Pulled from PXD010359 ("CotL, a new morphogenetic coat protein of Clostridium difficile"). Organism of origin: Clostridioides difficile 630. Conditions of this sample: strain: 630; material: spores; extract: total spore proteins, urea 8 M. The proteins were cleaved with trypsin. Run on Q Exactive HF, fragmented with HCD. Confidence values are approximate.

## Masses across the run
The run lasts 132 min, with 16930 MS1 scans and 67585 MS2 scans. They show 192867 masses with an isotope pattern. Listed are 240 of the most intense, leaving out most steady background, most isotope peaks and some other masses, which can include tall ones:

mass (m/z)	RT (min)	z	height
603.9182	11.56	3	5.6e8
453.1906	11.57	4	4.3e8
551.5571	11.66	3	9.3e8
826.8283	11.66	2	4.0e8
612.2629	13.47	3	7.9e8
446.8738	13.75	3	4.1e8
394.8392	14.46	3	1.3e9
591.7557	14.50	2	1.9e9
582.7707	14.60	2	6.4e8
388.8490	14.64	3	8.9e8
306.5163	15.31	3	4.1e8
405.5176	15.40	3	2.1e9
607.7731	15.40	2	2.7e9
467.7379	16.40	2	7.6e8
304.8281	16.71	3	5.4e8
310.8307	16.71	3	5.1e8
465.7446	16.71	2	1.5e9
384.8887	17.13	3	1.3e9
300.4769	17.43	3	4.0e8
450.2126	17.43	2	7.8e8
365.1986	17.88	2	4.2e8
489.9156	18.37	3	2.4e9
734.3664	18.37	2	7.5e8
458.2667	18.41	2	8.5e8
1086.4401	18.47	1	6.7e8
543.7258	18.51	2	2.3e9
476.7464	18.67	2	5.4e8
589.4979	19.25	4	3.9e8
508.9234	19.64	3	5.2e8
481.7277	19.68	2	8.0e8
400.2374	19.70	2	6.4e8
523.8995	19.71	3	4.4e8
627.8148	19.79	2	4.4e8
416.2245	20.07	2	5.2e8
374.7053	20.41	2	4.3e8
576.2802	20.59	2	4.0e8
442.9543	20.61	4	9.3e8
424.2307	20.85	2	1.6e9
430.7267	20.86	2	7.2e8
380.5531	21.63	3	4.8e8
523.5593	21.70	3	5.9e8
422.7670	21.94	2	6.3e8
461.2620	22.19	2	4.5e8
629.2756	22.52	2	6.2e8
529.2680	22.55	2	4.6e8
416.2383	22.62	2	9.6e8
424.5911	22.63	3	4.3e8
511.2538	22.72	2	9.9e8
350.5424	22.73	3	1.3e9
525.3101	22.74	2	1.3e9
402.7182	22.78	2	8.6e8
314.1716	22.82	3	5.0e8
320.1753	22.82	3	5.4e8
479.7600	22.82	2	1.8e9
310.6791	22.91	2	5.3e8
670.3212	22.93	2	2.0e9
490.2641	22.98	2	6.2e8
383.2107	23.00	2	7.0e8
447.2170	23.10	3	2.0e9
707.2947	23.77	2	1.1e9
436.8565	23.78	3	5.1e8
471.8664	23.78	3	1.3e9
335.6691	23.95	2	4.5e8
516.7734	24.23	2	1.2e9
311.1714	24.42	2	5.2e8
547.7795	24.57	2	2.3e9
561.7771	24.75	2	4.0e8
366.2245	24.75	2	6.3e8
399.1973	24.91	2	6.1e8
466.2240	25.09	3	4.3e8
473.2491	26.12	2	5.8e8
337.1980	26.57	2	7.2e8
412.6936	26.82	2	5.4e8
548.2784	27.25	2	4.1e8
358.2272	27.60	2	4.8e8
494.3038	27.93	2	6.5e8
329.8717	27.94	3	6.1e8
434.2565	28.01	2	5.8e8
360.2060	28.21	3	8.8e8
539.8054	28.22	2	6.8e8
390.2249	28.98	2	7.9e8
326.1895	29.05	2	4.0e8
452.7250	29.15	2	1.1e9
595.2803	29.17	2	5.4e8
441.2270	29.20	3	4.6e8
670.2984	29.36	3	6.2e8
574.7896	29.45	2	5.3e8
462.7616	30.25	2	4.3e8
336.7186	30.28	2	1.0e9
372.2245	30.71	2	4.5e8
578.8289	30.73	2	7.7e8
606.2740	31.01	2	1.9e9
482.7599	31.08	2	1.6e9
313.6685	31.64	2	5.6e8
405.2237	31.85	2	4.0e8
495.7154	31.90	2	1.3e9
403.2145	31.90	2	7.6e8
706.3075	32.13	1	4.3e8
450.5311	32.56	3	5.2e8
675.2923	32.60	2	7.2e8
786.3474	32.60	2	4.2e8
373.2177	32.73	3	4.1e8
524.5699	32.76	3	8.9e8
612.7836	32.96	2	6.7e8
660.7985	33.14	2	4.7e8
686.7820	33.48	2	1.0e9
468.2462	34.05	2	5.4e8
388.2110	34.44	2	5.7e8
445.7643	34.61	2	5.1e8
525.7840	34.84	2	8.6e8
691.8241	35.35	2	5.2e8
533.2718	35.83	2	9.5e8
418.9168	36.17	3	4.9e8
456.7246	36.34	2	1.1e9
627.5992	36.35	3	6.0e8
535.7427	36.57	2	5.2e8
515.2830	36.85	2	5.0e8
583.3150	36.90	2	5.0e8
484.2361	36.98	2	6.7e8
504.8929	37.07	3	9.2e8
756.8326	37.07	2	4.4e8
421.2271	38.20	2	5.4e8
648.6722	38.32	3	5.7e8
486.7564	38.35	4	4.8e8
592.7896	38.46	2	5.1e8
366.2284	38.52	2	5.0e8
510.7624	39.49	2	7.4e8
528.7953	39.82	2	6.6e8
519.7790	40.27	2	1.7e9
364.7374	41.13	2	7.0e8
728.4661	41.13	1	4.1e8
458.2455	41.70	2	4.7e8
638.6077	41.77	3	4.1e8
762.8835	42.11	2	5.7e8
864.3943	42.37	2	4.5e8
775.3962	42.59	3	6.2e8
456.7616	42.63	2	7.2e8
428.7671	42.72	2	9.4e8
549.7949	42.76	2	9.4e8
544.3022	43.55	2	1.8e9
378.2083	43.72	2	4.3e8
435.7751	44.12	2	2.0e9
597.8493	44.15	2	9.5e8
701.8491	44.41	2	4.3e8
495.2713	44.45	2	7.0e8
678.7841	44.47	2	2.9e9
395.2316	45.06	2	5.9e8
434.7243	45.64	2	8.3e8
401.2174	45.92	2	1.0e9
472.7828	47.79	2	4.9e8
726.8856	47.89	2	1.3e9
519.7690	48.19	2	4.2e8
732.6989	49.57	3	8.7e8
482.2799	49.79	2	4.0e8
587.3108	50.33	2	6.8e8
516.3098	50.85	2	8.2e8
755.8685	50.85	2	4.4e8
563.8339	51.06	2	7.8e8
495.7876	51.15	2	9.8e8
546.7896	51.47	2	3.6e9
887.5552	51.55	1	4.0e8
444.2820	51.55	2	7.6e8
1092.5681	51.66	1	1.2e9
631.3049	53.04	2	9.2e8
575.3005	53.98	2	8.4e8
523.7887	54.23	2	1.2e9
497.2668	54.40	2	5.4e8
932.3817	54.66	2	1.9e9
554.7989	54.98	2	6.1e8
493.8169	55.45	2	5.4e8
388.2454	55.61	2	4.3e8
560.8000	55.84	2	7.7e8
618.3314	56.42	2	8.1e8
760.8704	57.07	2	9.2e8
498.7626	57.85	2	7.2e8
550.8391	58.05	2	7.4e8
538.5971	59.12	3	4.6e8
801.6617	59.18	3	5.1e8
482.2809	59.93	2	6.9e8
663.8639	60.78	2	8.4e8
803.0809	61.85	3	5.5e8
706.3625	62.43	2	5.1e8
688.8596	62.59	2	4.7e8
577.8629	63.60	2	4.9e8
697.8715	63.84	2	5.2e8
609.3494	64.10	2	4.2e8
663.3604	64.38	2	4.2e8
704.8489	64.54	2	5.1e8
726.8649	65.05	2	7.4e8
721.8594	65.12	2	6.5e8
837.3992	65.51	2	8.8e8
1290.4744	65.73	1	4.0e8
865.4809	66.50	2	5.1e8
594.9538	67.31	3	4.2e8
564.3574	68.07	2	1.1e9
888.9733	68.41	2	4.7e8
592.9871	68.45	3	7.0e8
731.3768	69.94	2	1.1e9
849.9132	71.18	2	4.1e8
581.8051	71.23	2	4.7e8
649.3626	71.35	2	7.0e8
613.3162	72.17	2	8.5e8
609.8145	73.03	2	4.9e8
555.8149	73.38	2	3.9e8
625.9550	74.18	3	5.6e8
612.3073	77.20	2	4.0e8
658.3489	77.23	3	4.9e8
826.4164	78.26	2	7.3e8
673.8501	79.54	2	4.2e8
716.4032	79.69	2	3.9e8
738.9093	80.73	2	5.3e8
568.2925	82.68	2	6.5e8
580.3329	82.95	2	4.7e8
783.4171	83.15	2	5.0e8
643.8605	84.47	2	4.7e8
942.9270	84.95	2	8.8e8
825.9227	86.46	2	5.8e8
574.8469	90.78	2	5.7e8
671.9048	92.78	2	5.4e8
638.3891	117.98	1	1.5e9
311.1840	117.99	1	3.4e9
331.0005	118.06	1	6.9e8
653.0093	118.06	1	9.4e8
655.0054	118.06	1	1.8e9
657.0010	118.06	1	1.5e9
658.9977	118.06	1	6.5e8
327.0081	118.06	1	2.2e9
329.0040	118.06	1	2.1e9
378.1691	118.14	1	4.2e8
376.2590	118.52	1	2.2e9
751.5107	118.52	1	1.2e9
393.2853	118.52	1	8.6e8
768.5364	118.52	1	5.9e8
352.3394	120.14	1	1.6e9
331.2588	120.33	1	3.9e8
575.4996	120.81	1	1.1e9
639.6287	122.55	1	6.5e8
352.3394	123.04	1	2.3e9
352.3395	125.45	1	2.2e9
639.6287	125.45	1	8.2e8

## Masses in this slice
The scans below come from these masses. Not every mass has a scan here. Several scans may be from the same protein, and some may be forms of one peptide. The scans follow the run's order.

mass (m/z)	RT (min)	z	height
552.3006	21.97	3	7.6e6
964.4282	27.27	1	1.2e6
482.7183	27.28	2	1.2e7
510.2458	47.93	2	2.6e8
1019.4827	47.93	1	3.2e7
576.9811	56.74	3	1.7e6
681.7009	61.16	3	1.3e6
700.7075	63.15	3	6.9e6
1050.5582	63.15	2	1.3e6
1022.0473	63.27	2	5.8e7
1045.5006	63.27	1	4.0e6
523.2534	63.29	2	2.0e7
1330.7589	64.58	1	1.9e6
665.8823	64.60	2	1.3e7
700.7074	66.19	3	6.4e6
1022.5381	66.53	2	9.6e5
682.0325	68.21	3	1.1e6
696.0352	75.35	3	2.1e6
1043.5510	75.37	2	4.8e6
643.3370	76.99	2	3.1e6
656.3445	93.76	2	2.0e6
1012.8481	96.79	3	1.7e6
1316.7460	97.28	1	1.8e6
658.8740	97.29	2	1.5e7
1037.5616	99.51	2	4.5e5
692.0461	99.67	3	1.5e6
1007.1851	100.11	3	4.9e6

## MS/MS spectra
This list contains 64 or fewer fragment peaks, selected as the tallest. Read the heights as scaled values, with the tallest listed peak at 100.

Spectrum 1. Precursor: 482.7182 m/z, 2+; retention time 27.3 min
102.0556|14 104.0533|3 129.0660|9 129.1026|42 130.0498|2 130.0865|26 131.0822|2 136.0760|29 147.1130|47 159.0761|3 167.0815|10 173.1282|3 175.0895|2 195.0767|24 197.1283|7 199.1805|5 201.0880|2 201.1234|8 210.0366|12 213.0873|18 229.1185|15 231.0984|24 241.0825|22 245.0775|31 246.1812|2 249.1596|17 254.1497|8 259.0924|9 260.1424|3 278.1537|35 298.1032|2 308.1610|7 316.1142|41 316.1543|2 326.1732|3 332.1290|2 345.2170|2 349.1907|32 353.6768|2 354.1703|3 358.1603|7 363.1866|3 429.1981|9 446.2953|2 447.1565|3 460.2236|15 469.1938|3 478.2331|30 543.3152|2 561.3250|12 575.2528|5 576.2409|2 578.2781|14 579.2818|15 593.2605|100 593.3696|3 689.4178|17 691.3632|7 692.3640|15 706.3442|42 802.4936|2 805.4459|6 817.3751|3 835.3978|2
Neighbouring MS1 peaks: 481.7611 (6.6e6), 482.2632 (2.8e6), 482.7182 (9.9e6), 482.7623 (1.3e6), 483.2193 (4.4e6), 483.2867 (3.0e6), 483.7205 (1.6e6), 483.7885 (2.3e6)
Assignments:
102.0556	a1
104.0533	Imm-M
129.1026	y1-H2O
130.0865	y1-NH3
147.1130	y1
201.0880	internal-EA
201.1234	internal-ID-CO
229.1185	internal-ID
231.0984	a2
241.0825	b2-H2O
245.0775	internal-DE
259.0924	b2
260.1424	y2-H2O
278.1537	y2
298.1032	internal-DEA-H2O
316.1142	internal-DEA
332.1290	internal-EAM
349.1907	y3
353.6768	y6++
354.1703	b3-H2O
358.1603	internal-EID
429.1981	internal-IDEA
447.1565	internal-DEAM
460.2236	y4-H2O
469.1938	b4-H2O
478.2331	y4
575.2528	y5-H2O
593.2605	y5
706.3442	y6
817.3751	y7-H2O
Candidate: EEIDEAMK, very strong
Protein: 3-hydroxybutyryl-CoA dehydrogenase (hbd, P45364)

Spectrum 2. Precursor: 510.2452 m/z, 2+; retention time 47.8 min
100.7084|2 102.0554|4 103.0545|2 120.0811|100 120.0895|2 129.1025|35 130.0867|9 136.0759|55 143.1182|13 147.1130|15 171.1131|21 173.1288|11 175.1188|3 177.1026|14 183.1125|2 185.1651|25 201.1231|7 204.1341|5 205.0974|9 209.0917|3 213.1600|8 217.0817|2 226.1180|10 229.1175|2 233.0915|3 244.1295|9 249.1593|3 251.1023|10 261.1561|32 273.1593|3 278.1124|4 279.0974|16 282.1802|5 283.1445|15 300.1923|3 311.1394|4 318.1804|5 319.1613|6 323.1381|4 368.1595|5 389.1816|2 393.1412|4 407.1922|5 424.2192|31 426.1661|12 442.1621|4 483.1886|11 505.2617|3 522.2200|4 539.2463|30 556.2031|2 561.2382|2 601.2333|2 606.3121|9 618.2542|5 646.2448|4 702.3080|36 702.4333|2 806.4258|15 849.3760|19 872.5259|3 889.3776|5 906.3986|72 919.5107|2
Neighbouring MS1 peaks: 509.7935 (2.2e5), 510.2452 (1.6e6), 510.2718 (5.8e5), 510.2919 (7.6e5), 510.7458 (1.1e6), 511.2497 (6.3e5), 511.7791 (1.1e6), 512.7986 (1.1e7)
Assignments:
120.0811	Imm-F
129.1025	y1-H2O
130.0867	y1-NH3
136.0759	Imm-Y
143.1182	a2
147.1130	y1
171.1131	b2
177.1026	internal-GF-CO
205.0974	internal-GF
244.1295	y2-NH3
251.1023	internal-YD-CO
261.1561	y2
278.1124	internal-YN
279.0974	internal-YD
283.1445	internal-FY-CO
311.1394	internal-FY
318.1804	b3
368.1595	internal-GFY
393.1412	internal-DYN
407.1922	y3-NH3
424.2192	y3
426.1661	internal-FYD
442.1621	internal-YDY
483.1886	internal-GFYD
522.2200	y4-NH3
539.2463	y4
556.2031	internal-YDYN
702.3080	y5
849.3760	y6
889.3776	y7-NH3
906.3986	y7
Candidate: IGFYDYNK, very strong
Protein: 3-hydroxybutyryl-CoA dehydrogenase (hbd, P45364)

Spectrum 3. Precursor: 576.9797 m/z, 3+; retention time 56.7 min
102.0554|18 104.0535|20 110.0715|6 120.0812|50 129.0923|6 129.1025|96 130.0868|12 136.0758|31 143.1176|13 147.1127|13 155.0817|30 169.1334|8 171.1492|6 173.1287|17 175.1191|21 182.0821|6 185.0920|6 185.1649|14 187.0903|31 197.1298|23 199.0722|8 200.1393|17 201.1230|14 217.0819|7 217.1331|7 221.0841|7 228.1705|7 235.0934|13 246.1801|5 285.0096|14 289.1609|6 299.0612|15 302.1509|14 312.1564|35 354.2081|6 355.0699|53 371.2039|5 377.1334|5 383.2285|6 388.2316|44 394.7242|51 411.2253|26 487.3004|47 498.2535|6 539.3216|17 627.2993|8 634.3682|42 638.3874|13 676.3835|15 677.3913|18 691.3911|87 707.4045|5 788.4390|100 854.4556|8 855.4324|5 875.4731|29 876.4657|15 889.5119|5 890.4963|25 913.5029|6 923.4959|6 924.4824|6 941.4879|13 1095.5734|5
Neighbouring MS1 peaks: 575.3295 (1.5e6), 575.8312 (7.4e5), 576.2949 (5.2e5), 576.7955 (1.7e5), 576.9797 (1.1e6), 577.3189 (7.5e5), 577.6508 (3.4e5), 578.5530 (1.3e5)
Assignments:
102.0554	Imm-E
120.0812	Imm-F
155.0817	internal-PG
169.1334	internal-VP-CO
175.1191	y1
185.0920	internal-SP
197.1298	internal-VP
199.0722	internal-SE-H2O
217.0819	internal-SE
228.1705	b2
289.1609	y2
302.1509	internal-PGF
312.1564	internal-PVD
354.2081	b7-H2O++
371.2039	y3-NH3
388.2316	y3
394.7242	y7++
411.2253	internal-VPVD
487.3004	y4
498.2535	internal-PVDVS
539.3216	b5
627.2993	internal-PVDVSE
634.3682	y5
638.3874	b6
691.3911	y6
707.4045	b7-H2O
788.4390	y7
854.4556	b8
875.4731	y8
913.5029	a9
923.4959	b9-H2O
924.4824	b9-NH3
941.4879	b9
1095.5734	b11
Candidate: KVPVDVSESPGFVVNR, very strong
Protein: 3-hydroxybutyryl-CoA dehydrogenase (hbd, P45364)

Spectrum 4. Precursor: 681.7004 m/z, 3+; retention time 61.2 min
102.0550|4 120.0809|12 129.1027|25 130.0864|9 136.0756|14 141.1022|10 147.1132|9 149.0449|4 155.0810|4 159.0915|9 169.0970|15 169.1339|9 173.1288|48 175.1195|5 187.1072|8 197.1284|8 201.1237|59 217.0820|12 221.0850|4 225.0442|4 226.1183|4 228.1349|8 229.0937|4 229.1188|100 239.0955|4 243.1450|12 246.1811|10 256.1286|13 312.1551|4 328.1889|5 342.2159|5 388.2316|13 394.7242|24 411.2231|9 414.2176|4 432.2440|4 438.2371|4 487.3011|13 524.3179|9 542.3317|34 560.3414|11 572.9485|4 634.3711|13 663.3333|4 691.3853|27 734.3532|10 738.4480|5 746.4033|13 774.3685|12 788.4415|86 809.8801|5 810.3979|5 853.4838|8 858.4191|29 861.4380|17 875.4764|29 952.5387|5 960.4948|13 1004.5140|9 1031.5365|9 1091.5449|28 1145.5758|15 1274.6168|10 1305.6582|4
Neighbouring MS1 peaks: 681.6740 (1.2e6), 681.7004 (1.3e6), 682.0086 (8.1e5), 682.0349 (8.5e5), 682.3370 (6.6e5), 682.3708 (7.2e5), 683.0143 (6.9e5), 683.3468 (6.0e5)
Against scan 3, this peptide measures about 314.16 Da heavier. Recurring here: scan 3's y1, y3, y4, y5, y6, y7, y7++ and y8. Shifted by that mass: that scan's b2 to 542.3317 (b5 here), b5 to 853.4838 (b8 here), b6 to 952.5387 (b9 here).
Assignments:
102.0550	Imm-E
120.0809	Imm-F
155.0810	internal-PG
169.0970	internal-VS-H2O
169.1339	internal-VP-CO
173.1288	a2
175.1195	y1
187.1072	internal-VS
197.1284	internal-VP
201.1237	b2
217.0820	internal-SE
228.1349	internal-IN
243.1450	internal-NK
312.1551	internal-PVD
342.2159	internal-NKV
388.2316	y3
394.7242	y7++
411.2231	internal-VPVD
438.2371	y8++
487.3011	y4
524.3179	b5-H2O
542.3317	b5
634.3711	y5
691.3853	y6
738.4480	b7
788.4415	y7
853.4838	b8
875.4764	y8
952.5387	b9
1004.5140	y9
1091.5449	y10
1305.6582	y12
Candidate: SINKVPVDVSESPGFVVNR, very strong
Protein: 3-hydroxybutyryl-CoA dehydrogenase (hbd, P45364)
Probably co-isolated: VEVPASWENAVDADKGEVK (3+), giving y1 147.1132, b2 229.1188, y2 246.1811, b3 328.1889, y4 432.2440, y5 560.3414, y7 746.4033, y8 861.4380, y9 960.4948, y10 1031.5365, y11 1145.5758, y12 1274.6168

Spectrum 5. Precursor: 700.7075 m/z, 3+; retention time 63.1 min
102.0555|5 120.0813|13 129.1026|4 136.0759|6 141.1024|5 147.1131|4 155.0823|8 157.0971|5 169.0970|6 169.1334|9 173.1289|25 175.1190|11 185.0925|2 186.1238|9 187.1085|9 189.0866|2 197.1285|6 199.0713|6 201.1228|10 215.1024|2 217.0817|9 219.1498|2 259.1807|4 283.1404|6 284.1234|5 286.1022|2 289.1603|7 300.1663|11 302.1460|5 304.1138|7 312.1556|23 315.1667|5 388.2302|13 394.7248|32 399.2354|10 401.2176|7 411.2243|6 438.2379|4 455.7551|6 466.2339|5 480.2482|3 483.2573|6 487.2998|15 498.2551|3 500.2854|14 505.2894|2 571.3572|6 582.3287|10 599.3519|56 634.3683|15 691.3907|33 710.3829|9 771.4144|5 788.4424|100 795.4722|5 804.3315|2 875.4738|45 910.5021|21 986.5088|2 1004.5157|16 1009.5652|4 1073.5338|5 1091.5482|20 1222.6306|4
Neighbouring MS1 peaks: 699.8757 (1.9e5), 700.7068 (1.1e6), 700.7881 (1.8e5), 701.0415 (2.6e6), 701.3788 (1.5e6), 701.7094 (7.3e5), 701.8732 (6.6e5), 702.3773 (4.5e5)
Against scan 4, this peptide measures about 57.02 Da heavier. The peaks in common include that scan's y5, y6, y7, y7++, y8, y8++, y9 and y10. Moved by the same mass: that scan's b5 to 599.3519, b7 to 795.4722, b8 to 910.5021, b9 to 1009.5652.
Assignments:
102.0555	Imm-E
120.0813	Imm-F
155.0823	internal-PG
157.0971	internal-SP-CO
169.0970	internal-VS-H2O
169.1334	internal-VP-CO
173.1289	a2
175.1190	y1
185.0925	internal-SP
187.1085	internal-VS
189.0866	internal-SE-CO
197.1285	internal-VP
199.0713	internal-SE-H2O
201.1228	b2
215.1024	internal-VD
217.0817	internal-SE
286.1022	internal-SES-H2O
289.1603	y2
300.1663	internal-NK(cam)
304.1138	internal-SES
312.1556	internal-PVD
315.1667	b3
388.2302	y3
394.7248	y7++
399.2354	internal-NK(cam)V
401.2176	internal-PGFV
411.2243	internal-VPVD
438.2379	y8++
455.7551	b8++
483.2573	b4-NH3
487.2998	y4
498.2551	internal-PVDVS
500.2854	b4
505.2894	b9++
571.3572	a5
582.3287	b5-NH3
599.3519	b5
634.3683	y5
691.3907	y6
771.4144	y7-NH3
788.4424	y7
795.4722	b7
875.4738	y8
910.5021	b8
986.5088	y9-H2O
1004.5157	y9
1009.5652	b9
1073.5338	y10-H2O
1091.5482	y10
Candidate: SINK(cam)VPVDVSESPGFVVNR, strong
Protein: 3-hydroxybutyryl-CoA dehydrogenase (hbd, P45364)

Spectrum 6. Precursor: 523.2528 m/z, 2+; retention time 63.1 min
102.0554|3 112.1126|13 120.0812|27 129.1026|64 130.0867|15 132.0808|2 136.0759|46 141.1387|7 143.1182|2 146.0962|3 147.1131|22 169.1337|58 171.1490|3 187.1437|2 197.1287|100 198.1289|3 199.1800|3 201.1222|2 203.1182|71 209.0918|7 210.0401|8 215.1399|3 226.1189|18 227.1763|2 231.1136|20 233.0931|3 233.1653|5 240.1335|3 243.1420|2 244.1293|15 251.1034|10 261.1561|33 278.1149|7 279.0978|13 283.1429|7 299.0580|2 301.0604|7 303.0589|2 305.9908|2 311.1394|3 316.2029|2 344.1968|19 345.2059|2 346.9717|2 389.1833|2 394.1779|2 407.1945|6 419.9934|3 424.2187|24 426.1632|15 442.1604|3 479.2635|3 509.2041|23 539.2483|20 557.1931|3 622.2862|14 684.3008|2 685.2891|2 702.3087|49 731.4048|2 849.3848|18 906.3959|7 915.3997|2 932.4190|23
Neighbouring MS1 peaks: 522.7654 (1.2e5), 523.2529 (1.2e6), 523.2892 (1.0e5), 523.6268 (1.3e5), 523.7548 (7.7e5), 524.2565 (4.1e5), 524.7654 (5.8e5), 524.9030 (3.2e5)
Compared with scan 2, the neutral mass is about 26.02 Da heavier. Recurring here: that scan's y1, y2, y3, y4, y5, y6 and y7. Moved by the same mass: that scan's b2 to 197.1287, b3 to 344.1968.
Assignments:
112.1126	a1
120.0812	Imm-F
129.1026	y1-H2O
130.0867	y1-NH3
136.0759	Imm-Y
147.1131	y1
169.1337	a2
197.1287	b2
244.1293	y2-NH3
251.1034	internal-YD-CO
261.1561	y2
278.1149	internal-YN
279.0978	internal-YD
283.1429	internal-FY-CO
311.1394	internal-FY
316.2029	a3
344.1968	b3
407.1945	y3-NH3
424.2187	y3
426.1632	internal-FYD
442.1604	internal-YDY
539.2483	y4
622.2862	b5
684.3008	y5-H2O
685.2891	y5-NH3
702.3087	y5
849.3848	y6
906.3959	y7
Candidate: (+26)-IGFYDYNK, strong
Protein: 3-hydroxybutyryl-CoA dehydrogenase (hbd, P45364)

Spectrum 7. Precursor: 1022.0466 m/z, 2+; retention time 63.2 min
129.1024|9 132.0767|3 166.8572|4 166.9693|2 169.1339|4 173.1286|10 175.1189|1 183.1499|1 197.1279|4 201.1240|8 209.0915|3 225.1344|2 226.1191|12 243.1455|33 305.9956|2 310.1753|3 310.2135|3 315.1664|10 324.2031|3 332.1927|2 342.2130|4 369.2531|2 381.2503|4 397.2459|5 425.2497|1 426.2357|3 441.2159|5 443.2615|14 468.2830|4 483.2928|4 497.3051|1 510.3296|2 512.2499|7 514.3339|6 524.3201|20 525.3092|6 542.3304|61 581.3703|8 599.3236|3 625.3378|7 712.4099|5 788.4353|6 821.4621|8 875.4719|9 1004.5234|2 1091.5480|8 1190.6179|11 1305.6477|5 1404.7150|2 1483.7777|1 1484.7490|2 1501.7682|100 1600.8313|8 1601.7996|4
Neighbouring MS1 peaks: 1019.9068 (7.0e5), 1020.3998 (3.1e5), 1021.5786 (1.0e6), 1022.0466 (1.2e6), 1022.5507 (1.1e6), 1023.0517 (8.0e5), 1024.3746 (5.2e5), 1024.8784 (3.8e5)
Same neutral mass as scan 4, at another charge, but 2 min later. The peaks in common include that scan's b2, b5, y1, y7, y8, y9, y10 and y12.
Assignments:
169.1339	internal-VP-CO
173.1286	a2
175.1189	y1
197.1279	internal-VP
201.1240	b2
243.1455	internal-NK
315.1664	b3
342.2130	internal-NKV
425.2497	b4-H2O
426.2357	b4-NH3
443.2615	b4
514.3339	a5
524.3201	b5-H2O
525.3092	b5-NH3
542.3304	b5
788.4353	y7
875.4719	y8
1004.5234	y9
1091.5480	y10
1190.6179	y11
1305.6477	y12
1404.7150	y13
1484.7490	y14-NH3
1501.7682	y14
1600.8313	y15
Candidate: SINKVPVDVSESPGFVVNR, very strong
Protein: 3-hydroxybutyryl-CoA dehydrogenase (hbd, P45364)

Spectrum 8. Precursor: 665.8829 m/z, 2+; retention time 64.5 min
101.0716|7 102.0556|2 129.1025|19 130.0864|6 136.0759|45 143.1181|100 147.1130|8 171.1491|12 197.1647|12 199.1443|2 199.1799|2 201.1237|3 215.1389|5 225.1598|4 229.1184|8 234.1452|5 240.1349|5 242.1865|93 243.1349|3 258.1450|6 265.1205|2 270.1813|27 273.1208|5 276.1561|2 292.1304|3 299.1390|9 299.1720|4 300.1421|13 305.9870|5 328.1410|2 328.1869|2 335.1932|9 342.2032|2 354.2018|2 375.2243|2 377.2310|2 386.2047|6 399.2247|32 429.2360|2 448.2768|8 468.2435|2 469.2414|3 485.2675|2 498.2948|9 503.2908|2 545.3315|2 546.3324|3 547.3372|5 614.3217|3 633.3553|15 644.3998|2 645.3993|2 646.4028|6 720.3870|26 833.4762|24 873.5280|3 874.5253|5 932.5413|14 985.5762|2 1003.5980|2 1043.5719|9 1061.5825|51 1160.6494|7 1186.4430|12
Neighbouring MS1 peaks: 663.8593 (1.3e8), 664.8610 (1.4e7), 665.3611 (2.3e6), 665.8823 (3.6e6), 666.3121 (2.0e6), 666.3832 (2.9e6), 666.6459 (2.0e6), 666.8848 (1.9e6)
Assignments:
101.0716	Imm-Q
102.0556	Imm-E
129.1025	y1-H2O
130.0864	y1-NH3
143.1181	a1
147.1130	y1
201.1237	internal-IS
215.1389	internal-LT
229.1184	internal-VE
234.1452	y2
240.1349	internal-ISG-H2O
242.1865	a2
258.1450	internal-ISG
270.1813	b2
273.1208	internal-SGQ
299.1720	internal-GQL
328.1869	internal-VEV
335.1932	y3
342.2032	internal-EVI
386.2047	internal-ISGQ
399.2247	b3
429.2360	internal-EVIS
448.2768	y4
498.2948	b4
633.3553	y6
720.3870	y7
833.4762	y8
932.5413	y9
1043.5719	y10-H2O
1061.5825	y10
1160.6494	y11
Candidate: (cam)-LVEVISGQLTSK, strong
Protein: 3-hydroxybutyryl-CoA dehydrogenase (hbd, P45364)

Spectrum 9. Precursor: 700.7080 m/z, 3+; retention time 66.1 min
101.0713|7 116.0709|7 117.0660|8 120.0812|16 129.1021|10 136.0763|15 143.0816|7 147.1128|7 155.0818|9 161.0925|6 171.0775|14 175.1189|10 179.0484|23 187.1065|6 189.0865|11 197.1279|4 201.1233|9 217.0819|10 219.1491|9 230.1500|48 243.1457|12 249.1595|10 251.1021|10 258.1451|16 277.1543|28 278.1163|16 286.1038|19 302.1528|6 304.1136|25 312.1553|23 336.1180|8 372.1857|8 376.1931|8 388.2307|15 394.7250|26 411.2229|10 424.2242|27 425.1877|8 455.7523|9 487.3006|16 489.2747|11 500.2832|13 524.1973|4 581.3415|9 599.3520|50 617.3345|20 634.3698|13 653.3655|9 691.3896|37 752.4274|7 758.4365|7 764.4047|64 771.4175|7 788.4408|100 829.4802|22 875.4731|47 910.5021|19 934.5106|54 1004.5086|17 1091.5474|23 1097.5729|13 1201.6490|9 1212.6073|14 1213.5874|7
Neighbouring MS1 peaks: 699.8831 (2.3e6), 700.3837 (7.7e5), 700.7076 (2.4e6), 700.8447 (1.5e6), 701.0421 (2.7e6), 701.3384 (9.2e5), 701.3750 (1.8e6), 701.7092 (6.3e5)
The same precursor as scan 5, but 3 min later. A modification may sit on another residue here, which would move the fragments between the two sites. Shared peaks include scan 5's y4, y5, y6, y7, y7++, y8, y9 and y10.
Assignments:
117.0660	a1
120.0812	Imm-F
155.0818	internal-PG
175.1189	y1
187.1065	internal-VS
189.0865	internal-SE-CO
197.1279	internal-VP
217.0819	internal-SE
230.1500	a2
243.1457	internal-NK
258.1451	b2
286.1038	internal-SES-H2O
302.1528	internal-PGF
304.1136	internal-SES
312.1553	internal-PVD
372.1857	b3
388.2307	y3
394.7250	y7++
411.2229	internal-VPVD
455.7523	b8++
487.3006	y4
500.2832	b4
581.3415	b5-H2O
599.3520	b5
634.3698	y5
691.3896	y6
771.4175	y7-NH3
788.4408	y7
875.4731	y8
910.5021	b8
1004.5086	y9
1091.5474	y10
Candidate: (cam)-SINKVPVDVSESPGFVVNR, moderate
Protein: 3-hydroxybutyryl-CoA dehydrogenase (hbd, P45364), if the peptide is right

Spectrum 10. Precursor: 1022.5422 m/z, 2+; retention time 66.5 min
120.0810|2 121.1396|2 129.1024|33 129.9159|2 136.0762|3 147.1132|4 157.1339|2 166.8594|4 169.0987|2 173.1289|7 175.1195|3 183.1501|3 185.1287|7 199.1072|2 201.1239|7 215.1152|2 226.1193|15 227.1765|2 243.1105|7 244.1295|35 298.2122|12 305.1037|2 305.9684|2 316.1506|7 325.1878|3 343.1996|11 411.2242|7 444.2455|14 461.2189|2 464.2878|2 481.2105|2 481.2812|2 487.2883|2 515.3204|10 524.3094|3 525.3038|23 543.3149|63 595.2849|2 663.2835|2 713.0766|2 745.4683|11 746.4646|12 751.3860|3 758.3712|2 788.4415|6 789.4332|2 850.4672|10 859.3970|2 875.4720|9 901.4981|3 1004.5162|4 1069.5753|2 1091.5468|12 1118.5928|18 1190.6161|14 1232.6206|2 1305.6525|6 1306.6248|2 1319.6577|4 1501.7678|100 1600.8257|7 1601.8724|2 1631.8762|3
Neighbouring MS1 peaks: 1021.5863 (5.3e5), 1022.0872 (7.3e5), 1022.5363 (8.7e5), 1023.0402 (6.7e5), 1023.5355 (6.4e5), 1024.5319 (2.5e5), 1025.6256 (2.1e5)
Against scan 4, this peptide measures about 0.99 Da heavier. Shared peaks include that scan's b2, y1, y7, y8, y9, y10 and y12. Moved by the same mass: scan 4's b5 to 543.3149.
Assignments:
120.0810	Imm-F
173.1289	a2
175.1195	y1
201.1239	b2
244.1295	internal-N(deam)K
316.1506	b3
343.1996	internal-N(deam)KV
411.2242	internal-VPVD
444.2455	b4
515.3204	a5
525.3038	b5-H2O
543.3149	b5
751.3860	y14++
788.4415	y7
875.4720	y8
1004.5162	y9
1091.5468	y10
1190.6161	y11
1305.6525	y12
1501.7678	y14
1600.8257	y15
Candidate: SIN(deam)KVPVDVSESPGFVVNR, very strong
Protein: 3-hydroxybutyryl-CoA dehydrogenase (hbd, P45364)

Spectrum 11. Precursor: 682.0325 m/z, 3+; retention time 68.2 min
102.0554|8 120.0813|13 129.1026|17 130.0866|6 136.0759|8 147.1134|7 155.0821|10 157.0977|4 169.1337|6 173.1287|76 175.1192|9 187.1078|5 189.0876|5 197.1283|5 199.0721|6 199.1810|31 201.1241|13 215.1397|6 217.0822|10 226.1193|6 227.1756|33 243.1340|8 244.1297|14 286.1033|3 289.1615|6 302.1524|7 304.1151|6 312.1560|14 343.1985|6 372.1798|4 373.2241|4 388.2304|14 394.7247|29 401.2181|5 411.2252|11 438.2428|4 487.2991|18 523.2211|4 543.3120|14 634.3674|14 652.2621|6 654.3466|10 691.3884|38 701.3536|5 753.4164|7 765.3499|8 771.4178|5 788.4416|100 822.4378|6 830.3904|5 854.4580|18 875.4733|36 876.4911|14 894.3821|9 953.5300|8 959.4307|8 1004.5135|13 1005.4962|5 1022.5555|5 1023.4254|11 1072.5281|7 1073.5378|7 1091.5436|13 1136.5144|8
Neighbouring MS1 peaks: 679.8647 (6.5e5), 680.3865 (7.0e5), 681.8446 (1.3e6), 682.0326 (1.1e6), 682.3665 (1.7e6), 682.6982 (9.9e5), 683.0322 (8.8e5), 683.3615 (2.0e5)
The same neutral mass as scan 10, at another charge, but 2 min later. The peaks in common include scan 10's b2, b5, y1, y7, y8, y9 and y10.
Assignments:
102.0554	Imm-E
120.0813	Imm-F
155.0821	internal-PG
169.1337	internal-VP-CO
173.1287	a2
175.1192	y1
187.1078	internal-VS
189.0876	internal-SE-CO
197.1283	internal-VP
199.0721	internal-SE-H2O
201.1241	b2
217.0822	internal-SE
244.1297	internal-N(deam)K
286.1033	internal-SES-H2O
289.1615	y2
302.1524	internal-PGF
304.1151	internal-SES
312.1560	internal-PVD
343.1985	internal-N(deam)KV
388.2304	y3
394.7247	y7++
401.2181	internal-PGFV
411.2252	internal-VPVD
438.2428	y8++
487.2991	y4
543.3120	b5
634.3674	y5
691.3884	y6
771.4178	y7-NH3
788.4416	y7
854.4580	b8
875.4733	y8
953.5300	b9
1004.5135	y9
1022.5555	b10-H2O
1073.5378	y10-H2O
1091.5436	y10
Candidate: SIN(deam)KVPVDVSESPGFVVNR, strong
Protein: 3-hydroxybutyryl-CoA dehydrogenase (hbd, P45364)

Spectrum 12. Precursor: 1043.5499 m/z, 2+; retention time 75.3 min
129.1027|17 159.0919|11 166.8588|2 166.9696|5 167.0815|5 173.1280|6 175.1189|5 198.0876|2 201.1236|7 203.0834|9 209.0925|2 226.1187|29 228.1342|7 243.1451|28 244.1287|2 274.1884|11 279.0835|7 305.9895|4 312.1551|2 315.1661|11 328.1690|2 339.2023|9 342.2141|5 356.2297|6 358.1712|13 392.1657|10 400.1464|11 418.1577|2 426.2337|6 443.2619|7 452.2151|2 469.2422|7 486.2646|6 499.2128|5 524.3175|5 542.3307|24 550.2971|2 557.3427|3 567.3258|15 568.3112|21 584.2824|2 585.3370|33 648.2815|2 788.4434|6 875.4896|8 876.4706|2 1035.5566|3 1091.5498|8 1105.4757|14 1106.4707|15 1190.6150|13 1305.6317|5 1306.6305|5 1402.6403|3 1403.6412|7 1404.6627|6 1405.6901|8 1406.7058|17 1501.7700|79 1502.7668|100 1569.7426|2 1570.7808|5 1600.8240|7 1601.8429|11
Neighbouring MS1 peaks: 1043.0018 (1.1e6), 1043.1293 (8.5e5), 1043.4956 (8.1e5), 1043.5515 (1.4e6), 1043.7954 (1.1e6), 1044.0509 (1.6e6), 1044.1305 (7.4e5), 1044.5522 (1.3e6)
Relative to scan 5, the neutral mass is about 14.02 Da lighter. Shared peaks include that scan's y1, y7, y8 and y10. Moved by the same mass: scan 5's b4 to 486.2646, b5 to 585.3370.
Assignments:
175.1189	y1
226.1187	b2-H2O
244.1287	b2
312.1551	internal-PVD
342.2141	internal-NKV
356.2297	internal-INK
358.1712	b3
469.2422	b4-NH3
486.2646	b4
557.3427	a5
567.3258	b5-H2O
568.3112	b5-NH3
585.3370	b5
788.4434	y7
875.4896	y8
1091.5498	y10
1190.6150	y11
1305.6317	y12
1306.6305	y12 iso1
1501.7700	y14
1502.7668	y14 iso1
1600.8240	y15
Candidate: (carb)-SINKVPVDVSESPGFVVNR, strong
Protein: 3-hydroxybutyryl-CoA dehydrogenase (hbd, P45364)

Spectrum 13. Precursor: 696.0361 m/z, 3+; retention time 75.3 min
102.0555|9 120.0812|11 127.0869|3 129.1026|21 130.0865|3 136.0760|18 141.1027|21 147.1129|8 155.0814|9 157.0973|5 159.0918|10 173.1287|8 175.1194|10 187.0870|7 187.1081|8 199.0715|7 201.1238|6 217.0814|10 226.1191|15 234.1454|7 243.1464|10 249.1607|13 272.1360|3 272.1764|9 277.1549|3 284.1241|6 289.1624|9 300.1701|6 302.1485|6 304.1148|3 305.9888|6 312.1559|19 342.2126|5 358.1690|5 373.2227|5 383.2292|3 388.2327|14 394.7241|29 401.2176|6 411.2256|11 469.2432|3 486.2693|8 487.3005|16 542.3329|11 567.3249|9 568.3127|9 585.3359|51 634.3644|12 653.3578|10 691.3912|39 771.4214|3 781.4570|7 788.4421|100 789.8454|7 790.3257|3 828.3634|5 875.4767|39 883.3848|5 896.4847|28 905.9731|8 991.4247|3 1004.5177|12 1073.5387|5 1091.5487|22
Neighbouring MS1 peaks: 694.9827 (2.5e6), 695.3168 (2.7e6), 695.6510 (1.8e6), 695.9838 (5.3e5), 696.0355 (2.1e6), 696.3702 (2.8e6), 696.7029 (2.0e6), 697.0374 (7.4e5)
The same neutral mass as scan 12, in a different charge state and at about the same time. Recurring here: scan 12's b3, b4, b5, y1, y7, y8 and y10.
Assignments:
102.0555	Imm-E
120.0812	Imm-F
127.0869	internal-PG-CO
155.0814	internal-PG
175.1194	y1
187.1081	internal-VS
199.0715	internal-SE-H2O
217.0814	internal-SE
226.1191	b2-H2O
243.1464	internal-NK
272.1360	y2-NH3
289.1624	y2
302.1485	internal-PGF
304.1148	internal-SES
312.1559	internal-PVD
342.2126	internal-NKV
358.1690	b3
388.2327	y3
394.7241	y7++
401.2176	internal-PGFV
411.2256	internal-VPVD
469.2432	b4-NH3
486.2693	b4
487.3005	y4
567.3249	b5-H2O
568.3127	b5-NH3
585.3359	b5
634.3644	y5
691.3912	y6
771.4214	y7-NH3
781.4570	b7
788.4421	y7
875.4767	y8
896.4847	b8
1004.5177	y9
1073.5387	y10-H2O
1091.5487	y10
Candidate: (carb)-SINKVPVDVSESPGFVVNR, strong
Protein: 3-hydroxybutyryl-CoA dehydrogenase (hbd, P45364)

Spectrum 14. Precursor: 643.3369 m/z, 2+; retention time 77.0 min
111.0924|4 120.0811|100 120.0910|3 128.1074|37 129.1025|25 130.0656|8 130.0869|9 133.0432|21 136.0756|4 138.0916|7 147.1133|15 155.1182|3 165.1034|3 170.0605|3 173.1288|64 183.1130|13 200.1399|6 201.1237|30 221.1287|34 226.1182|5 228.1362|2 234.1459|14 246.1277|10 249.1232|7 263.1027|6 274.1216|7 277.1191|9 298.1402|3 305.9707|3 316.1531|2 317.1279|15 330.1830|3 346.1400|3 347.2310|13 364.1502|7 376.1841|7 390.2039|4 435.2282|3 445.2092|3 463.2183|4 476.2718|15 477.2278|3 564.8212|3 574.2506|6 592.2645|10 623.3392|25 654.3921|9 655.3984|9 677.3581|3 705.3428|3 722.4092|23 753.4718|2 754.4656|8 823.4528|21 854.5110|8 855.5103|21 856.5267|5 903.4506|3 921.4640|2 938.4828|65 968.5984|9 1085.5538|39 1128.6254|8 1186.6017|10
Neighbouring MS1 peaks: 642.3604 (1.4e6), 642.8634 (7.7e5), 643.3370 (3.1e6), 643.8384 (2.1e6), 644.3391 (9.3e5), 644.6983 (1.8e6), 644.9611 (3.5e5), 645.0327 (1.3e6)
Assignments:
120.0811	Imm-F
129.1025	y1-H2O
130.0869	y1-NH3
147.1133	y1
173.1288	a2
183.1130	b2-H2O
201.1237	b2
221.1287	internal-TF-CO
234.1459	y2
249.1232	internal-TF
263.1027	internal-FD
277.1191	internal-FE
298.1402	internal-DTV-H2O
316.1531	internal-DTV
330.1830	b3-H2O
346.1400	internal-TFD-H2O
347.2310	y3
364.1502	internal-TFD
376.1841	internal-VFE
390.2039	internal-FEL
445.2092	b4-H2O
463.2183	b4
476.2718	y4
623.3392	y5
722.4092	y6
823.4528	y7
921.4640	y8-NH3
938.4828	y8
1085.5538	y9
1186.6017	y10
Candidate: VTFDTVFELSK, very strong
Protein: 3-hydroxybutyryl-CoA dehydrogenase (hbd, P45364)

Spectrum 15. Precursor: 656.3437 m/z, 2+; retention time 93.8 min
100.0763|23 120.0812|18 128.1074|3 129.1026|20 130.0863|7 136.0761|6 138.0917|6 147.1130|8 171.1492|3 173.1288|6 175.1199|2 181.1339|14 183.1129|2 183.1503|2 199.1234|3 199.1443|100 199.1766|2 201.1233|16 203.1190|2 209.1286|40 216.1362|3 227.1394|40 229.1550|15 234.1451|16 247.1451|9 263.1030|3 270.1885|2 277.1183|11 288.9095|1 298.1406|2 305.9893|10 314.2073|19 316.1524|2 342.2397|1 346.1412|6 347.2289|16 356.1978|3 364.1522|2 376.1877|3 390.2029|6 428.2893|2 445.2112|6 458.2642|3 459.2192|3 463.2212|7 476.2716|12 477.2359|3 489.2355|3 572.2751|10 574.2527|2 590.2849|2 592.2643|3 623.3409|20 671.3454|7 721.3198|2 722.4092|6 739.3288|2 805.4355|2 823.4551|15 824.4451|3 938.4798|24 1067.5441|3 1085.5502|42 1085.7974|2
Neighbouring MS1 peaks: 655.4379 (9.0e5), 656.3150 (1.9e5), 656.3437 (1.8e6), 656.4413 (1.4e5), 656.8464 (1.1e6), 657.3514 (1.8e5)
Compared with scan 14, the neutral mass is about 26.01 Da heavier. Shared peaks include scan 14's y2, y3, y4, y5, y6, y7, y8 and y9. Moved by the same mass: scan 14's b2 to 227.1394, b4 to 489.2355.
Assignments:
120.0812	Imm-F
129.1026	y1-H2O
130.0863	y1-NH3
147.1130	y1
173.1288	internal-TV-CO
183.1129	internal-TV-H2O
199.1443	a2
201.1233	internal-TV
209.1286	b2-H2O
216.1362	y2-H2O
227.1394	b2
234.1451	y2
247.1451	internal-VF
263.1030	internal-FD
277.1183	internal-FE
298.1406	internal-DTV-H2O
316.1524	internal-DTV
346.1412	internal-TFD-H2O
347.2289	y3
356.1978	b3-H2O
364.1522	internal-TFD
376.1877	internal-VFE
390.2029	internal-FEL
458.2642	y4-H2O
463.2212	internal-FDTV
476.2716	y4
477.2359	internal-TVFE
489.2355	b4
572.2751	b5-H2O
590.2849	b5
623.3409	y5
671.3454	b6-H2O
722.4092	y6
823.4551	y7
938.4798	y8
1067.5441	y9-H2O
1085.5502	y9
Candidate: (+26)-VTFDTVFELSK, moderate
Protein: 3-hydroxybutyryl-CoA dehydrogenase (hbd, P45364), if the peptide is right

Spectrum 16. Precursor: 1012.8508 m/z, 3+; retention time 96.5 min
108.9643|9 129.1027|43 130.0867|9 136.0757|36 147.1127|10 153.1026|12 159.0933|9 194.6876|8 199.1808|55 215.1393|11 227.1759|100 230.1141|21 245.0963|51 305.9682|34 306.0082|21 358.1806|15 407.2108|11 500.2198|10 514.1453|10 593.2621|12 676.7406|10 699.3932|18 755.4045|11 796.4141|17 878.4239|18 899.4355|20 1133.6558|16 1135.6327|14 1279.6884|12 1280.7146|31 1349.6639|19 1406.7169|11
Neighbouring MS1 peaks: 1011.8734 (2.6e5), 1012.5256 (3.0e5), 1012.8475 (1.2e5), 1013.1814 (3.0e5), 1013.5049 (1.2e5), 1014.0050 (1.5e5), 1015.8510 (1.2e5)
Assignments:
129.1027	y1-H2O
130.0867	y1-NH3
136.0757	Imm-Y
147.1127	y1
199.1808	a2
227.1759	b2
245.0963	internal-PM(ox)
358.1806	internal-IPM(ox)
593.2621	y5
899.4355	y25+++
1280.7146	b12
1349.6639	y12
Candidate: ILIPM(ox)INEAVGIYADGVASKEEIDEAMK at M+1, weak
Protein: 3-hydroxybutyryl-CoA dehydrogenase (hbd, P45364), if the peptide is right

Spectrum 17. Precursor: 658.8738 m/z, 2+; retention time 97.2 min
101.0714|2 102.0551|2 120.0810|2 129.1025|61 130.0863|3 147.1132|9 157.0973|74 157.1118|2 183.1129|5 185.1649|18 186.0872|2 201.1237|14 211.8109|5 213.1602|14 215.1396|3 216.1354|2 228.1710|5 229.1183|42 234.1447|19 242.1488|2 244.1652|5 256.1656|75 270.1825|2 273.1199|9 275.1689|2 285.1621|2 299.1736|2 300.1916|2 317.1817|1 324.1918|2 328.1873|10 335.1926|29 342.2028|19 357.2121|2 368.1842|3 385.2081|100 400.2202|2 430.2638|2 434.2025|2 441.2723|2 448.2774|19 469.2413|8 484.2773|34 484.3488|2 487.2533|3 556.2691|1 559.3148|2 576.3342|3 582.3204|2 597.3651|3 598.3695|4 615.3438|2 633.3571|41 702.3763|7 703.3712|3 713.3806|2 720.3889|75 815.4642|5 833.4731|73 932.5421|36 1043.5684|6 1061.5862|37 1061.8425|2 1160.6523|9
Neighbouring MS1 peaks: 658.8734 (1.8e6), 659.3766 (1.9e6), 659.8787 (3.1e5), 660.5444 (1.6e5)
Against scan 8, the neutral mass is about 14.02 Da lighter. Recurring here: scan 8's y3, y4, y6, y7, y8, y9, y10 and y11. Moved by the same mass: that scan's b2 to 256.1656, b3 to 385.2081, b4 to 484.2773.
Assignments:
101.0714	Imm-Q
102.0551	Imm-E
129.1025	a1
130.0863	y1-NH3
147.1132	y1
157.0973	b1
183.1129	internal-IS-H2O
185.1649	internal-VI-CO
186.0872	internal-GQ
201.1237	internal-IS
213.1602	internal-VI
215.1396	internal-LT
216.1354	y2-H2O
228.1710	a2
229.1183	internal-VE
234.1447	y2
242.1488	internal-QL
256.1656	b2
273.1199	internal-SGQ
299.1736	internal-GQL
300.1916	internal-VIS
317.1817	y6++
324.1918	internal-EVI-H2O
328.1873	internal-VEV
335.1926	y3
342.2028	internal-EVI
357.2121	a3
385.2081	b3
400.2202	internal-GQLT
430.2638	y4-H2O
441.2723	internal-VEVI
448.2774	y4
484.2773	b4
559.3148	y5-NH3
576.3342	y5
597.3651	b5
615.3438	y6-H2O
633.3571	y6
702.3763	y7-H2O
720.3889	y7
815.4642	y8-H2O
833.4731	y8
932.5421	y9
1043.5684	y10-H2O
1061.5862	y10
1160.6523	y11
Candidate: (carb)-LVEVISGQLTSK, strong
Protein: 3-hydroxybutyryl-CoA dehydrogenase (hbd, P45364)

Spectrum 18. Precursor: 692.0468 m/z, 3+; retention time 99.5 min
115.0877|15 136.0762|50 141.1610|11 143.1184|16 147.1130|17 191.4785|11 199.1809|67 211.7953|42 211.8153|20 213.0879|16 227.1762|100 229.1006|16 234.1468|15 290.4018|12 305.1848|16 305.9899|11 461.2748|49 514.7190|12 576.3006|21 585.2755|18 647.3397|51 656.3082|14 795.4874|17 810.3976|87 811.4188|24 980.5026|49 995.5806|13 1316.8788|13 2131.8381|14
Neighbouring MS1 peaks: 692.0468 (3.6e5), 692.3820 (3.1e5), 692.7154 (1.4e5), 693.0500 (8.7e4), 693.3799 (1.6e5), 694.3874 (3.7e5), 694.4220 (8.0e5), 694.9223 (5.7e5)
Assignments:
136.0762	Imm-Y
147.1130	y1
199.1809	a2
227.1762	b2
229.1006	internal-PM
234.1468	y2
305.1848	y3
461.2748	y5
576.3006	y6
585.2755	internal-PMINE
647.3397	y7
656.3082	internal-PMINEA
795.4874	b7
810.3976	y8
980.5026	y10
Candidate: ILIPMINEAVGIYADGVASK, very strong
Protein: 3-hydroxybutyryl-CoA dehydrogenase (hbd, P45364)

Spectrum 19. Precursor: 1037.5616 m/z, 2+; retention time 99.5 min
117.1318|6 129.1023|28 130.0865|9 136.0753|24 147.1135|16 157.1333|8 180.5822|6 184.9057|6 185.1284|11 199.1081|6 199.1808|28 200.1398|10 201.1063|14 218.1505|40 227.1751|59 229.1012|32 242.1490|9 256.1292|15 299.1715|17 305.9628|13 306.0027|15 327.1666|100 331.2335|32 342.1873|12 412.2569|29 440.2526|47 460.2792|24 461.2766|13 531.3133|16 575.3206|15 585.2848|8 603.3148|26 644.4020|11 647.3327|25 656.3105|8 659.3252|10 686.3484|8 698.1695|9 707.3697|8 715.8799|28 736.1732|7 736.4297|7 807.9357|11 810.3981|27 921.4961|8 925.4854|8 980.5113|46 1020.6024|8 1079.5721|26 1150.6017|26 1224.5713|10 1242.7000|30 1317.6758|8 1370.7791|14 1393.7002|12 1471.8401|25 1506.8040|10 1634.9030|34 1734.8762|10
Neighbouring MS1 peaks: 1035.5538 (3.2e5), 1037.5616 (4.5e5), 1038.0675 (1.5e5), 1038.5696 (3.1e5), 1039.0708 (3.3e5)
The same neutral mass as scan 18, in a different charge state and at about the same time. Recurring here: scan 18's b2, y1, y5, y7, y8 and y10.
Assignments:
129.1023	y1-H2O
130.0865	y1-NH3
136.0753	Imm-Y
147.1135	y1
199.1808	a2
227.1751	b2
342.1873	internal-IPM
461.2766	y5
647.3327	y7
656.3105	internal-PMINEA
810.3981	y8
980.5113	y10
1079.5721	y11
1150.6017	y12
1393.7002	y14
1506.8040	y15
1734.8762	y17
Candidate: ILIPMINEAVGIYADGVASK, very strong
Protein: 3-hydroxybutyryl-CoA dehydrogenase (hbd, P45364)

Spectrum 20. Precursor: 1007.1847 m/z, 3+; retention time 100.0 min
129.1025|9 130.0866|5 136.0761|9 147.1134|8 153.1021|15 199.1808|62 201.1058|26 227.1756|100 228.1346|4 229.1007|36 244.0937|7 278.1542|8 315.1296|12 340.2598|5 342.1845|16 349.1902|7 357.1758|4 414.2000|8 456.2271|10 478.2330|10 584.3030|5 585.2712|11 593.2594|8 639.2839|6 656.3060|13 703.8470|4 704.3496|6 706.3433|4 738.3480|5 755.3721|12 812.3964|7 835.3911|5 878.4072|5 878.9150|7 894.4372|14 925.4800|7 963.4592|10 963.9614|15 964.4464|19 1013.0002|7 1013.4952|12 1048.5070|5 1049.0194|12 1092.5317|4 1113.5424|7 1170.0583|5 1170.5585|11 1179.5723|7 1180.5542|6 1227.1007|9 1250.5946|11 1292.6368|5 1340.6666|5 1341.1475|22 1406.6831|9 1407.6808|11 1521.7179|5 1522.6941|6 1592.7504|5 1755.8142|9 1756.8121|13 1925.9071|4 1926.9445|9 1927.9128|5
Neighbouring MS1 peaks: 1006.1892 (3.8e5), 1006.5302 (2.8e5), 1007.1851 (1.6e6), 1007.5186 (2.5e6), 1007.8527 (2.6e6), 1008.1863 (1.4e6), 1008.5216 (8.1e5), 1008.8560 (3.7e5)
Compared with scan 18, this peptide measures about 945.41 Da heavier. Shared peaks include that scan's b2 and y1. Shifted by that mass: that scan's y2 to 1179.5723 (y10 here), y3 to 1250.5946 (y11 here), y5 to 1406.6831 (y13 here), y6 to 1521.7179 (y14 here), y7 to 1592.7504 (y15 here).
Assignments:
129.1025	y1-H2O
130.0866	y1-NH3
136.0761	Imm-Y
147.1134	y1
199.1808	a2
201.1058	internal-PM-CO
227.1756	b2
228.1346	internal-IN
229.1007	internal-PM
244.0937	internal-NE
278.1542	y2
315.1296	internal-NEA
340.2598	b3
342.1845	internal-IPM
349.1902	y3
357.1758	internal-INE
414.2000	internal-NEAV
456.2271	internal-PMIN
478.2330	y4
585.2712	internal-PMINE
593.2594	y5
656.3060	internal-PMINEA
703.8470	y13++
704.3496	y13++ iso1
706.3433	y6
835.3911	y7
878.4072	y16++
878.9150	y16++ iso1
963.4592	y18++
963.9614	y18++ iso1
1013.0002	y19++
1013.4952	y19++ iso1
1048.5070	y20++
1092.5317	y9
1170.0583	y22++
1170.5585	y22++ iso1
1179.5723	y10
1250.5946	y11
1340.6666	y25++
1406.6831	y13
1407.6808	y13 iso1
1521.7179	y14
1592.7504	y15
1755.8142	y16
1756.8121	y16 iso1
1925.9071	y18
Candidate: ILIPMINEAVGIYADGVASKEEIDEAMK, very strong
Protein: 3-hydroxybutyryl-CoA dehydrogenase (hbd, P45364)

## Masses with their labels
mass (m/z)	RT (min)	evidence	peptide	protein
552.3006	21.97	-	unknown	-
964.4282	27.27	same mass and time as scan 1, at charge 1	EEIDEAMK	hbd
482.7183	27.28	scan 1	EEIDEAMK	hbd
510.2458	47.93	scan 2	IGFYDYNK	hbd
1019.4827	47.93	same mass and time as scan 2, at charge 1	IGFYDYNK	hbd
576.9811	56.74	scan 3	KVPVDVSESPGFVVNR	hbd
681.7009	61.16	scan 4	SINKVPVDVSESPGFVVNR	hbd
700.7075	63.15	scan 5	SINK(cam)VPVDVSESPGFVVNR	hbd
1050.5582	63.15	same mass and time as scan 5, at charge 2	SINK(cam)VPVDVSESPGFVVNR	hbd
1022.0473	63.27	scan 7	SINKVPVDVSESPGFVVNR	hbd
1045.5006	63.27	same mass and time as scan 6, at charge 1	(+26)-IGFYDYNK	hbd
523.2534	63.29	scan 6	(+26)-IGFYDYNK	hbd
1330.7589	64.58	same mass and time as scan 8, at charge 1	(cam)-LVEVISGQLTSK	hbd
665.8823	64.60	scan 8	(cam)-LVEVISGQLTSK	hbd
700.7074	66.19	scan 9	(cam)-SINKVPVDVSESPGFVVNR (uncertain)	hbd, if the peptide is right
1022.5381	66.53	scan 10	SIN(deam)KVPVDVSESPGFVVNR	hbd
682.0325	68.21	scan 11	SIN(deam)KVPVDVSESPGFVVNR	hbd
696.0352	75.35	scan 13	(carb)-SINKVPVDVSESPGFVVNR	hbd
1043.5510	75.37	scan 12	(carb)-SINKVPVDVSESPGFVVNR	hbd
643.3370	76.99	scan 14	VTFDTVFELSK	hbd
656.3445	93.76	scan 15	(+26)-VTFDTVFELSK (uncertain)	hbd, if the peptide is right
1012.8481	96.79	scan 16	ILIPM(ox)INEAVGIYADGVASKEEIDEAMK at M+1 (uncertain)	hbd, if the peptide is right
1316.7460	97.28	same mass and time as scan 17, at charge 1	(carb)-LVEVISGQLTSK	hbd
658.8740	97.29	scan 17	(carb)-LVEVISGQLTSK	hbd
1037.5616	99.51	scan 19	ILIPMINEAVGIYADGVASK	hbd
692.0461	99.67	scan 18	ILIPMINEAVGIYADGVASK	hbd
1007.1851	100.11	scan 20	ILIPMINEAVGIYADGVASKEEIDEAMK	hbd

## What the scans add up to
- Scans 1, 2, 3, 4, 5, 6, 7, 8, 10, 11, 12, 13, 14, 17, 18, 19 and 20: 8 peptides of 3-hydroxybutyryl-CoA dehydrogenase (hbd, P45364). These scans cover residues 147-216 and 274-281 of its 281 residues. Scans 9, 15 and 16 may belong here too.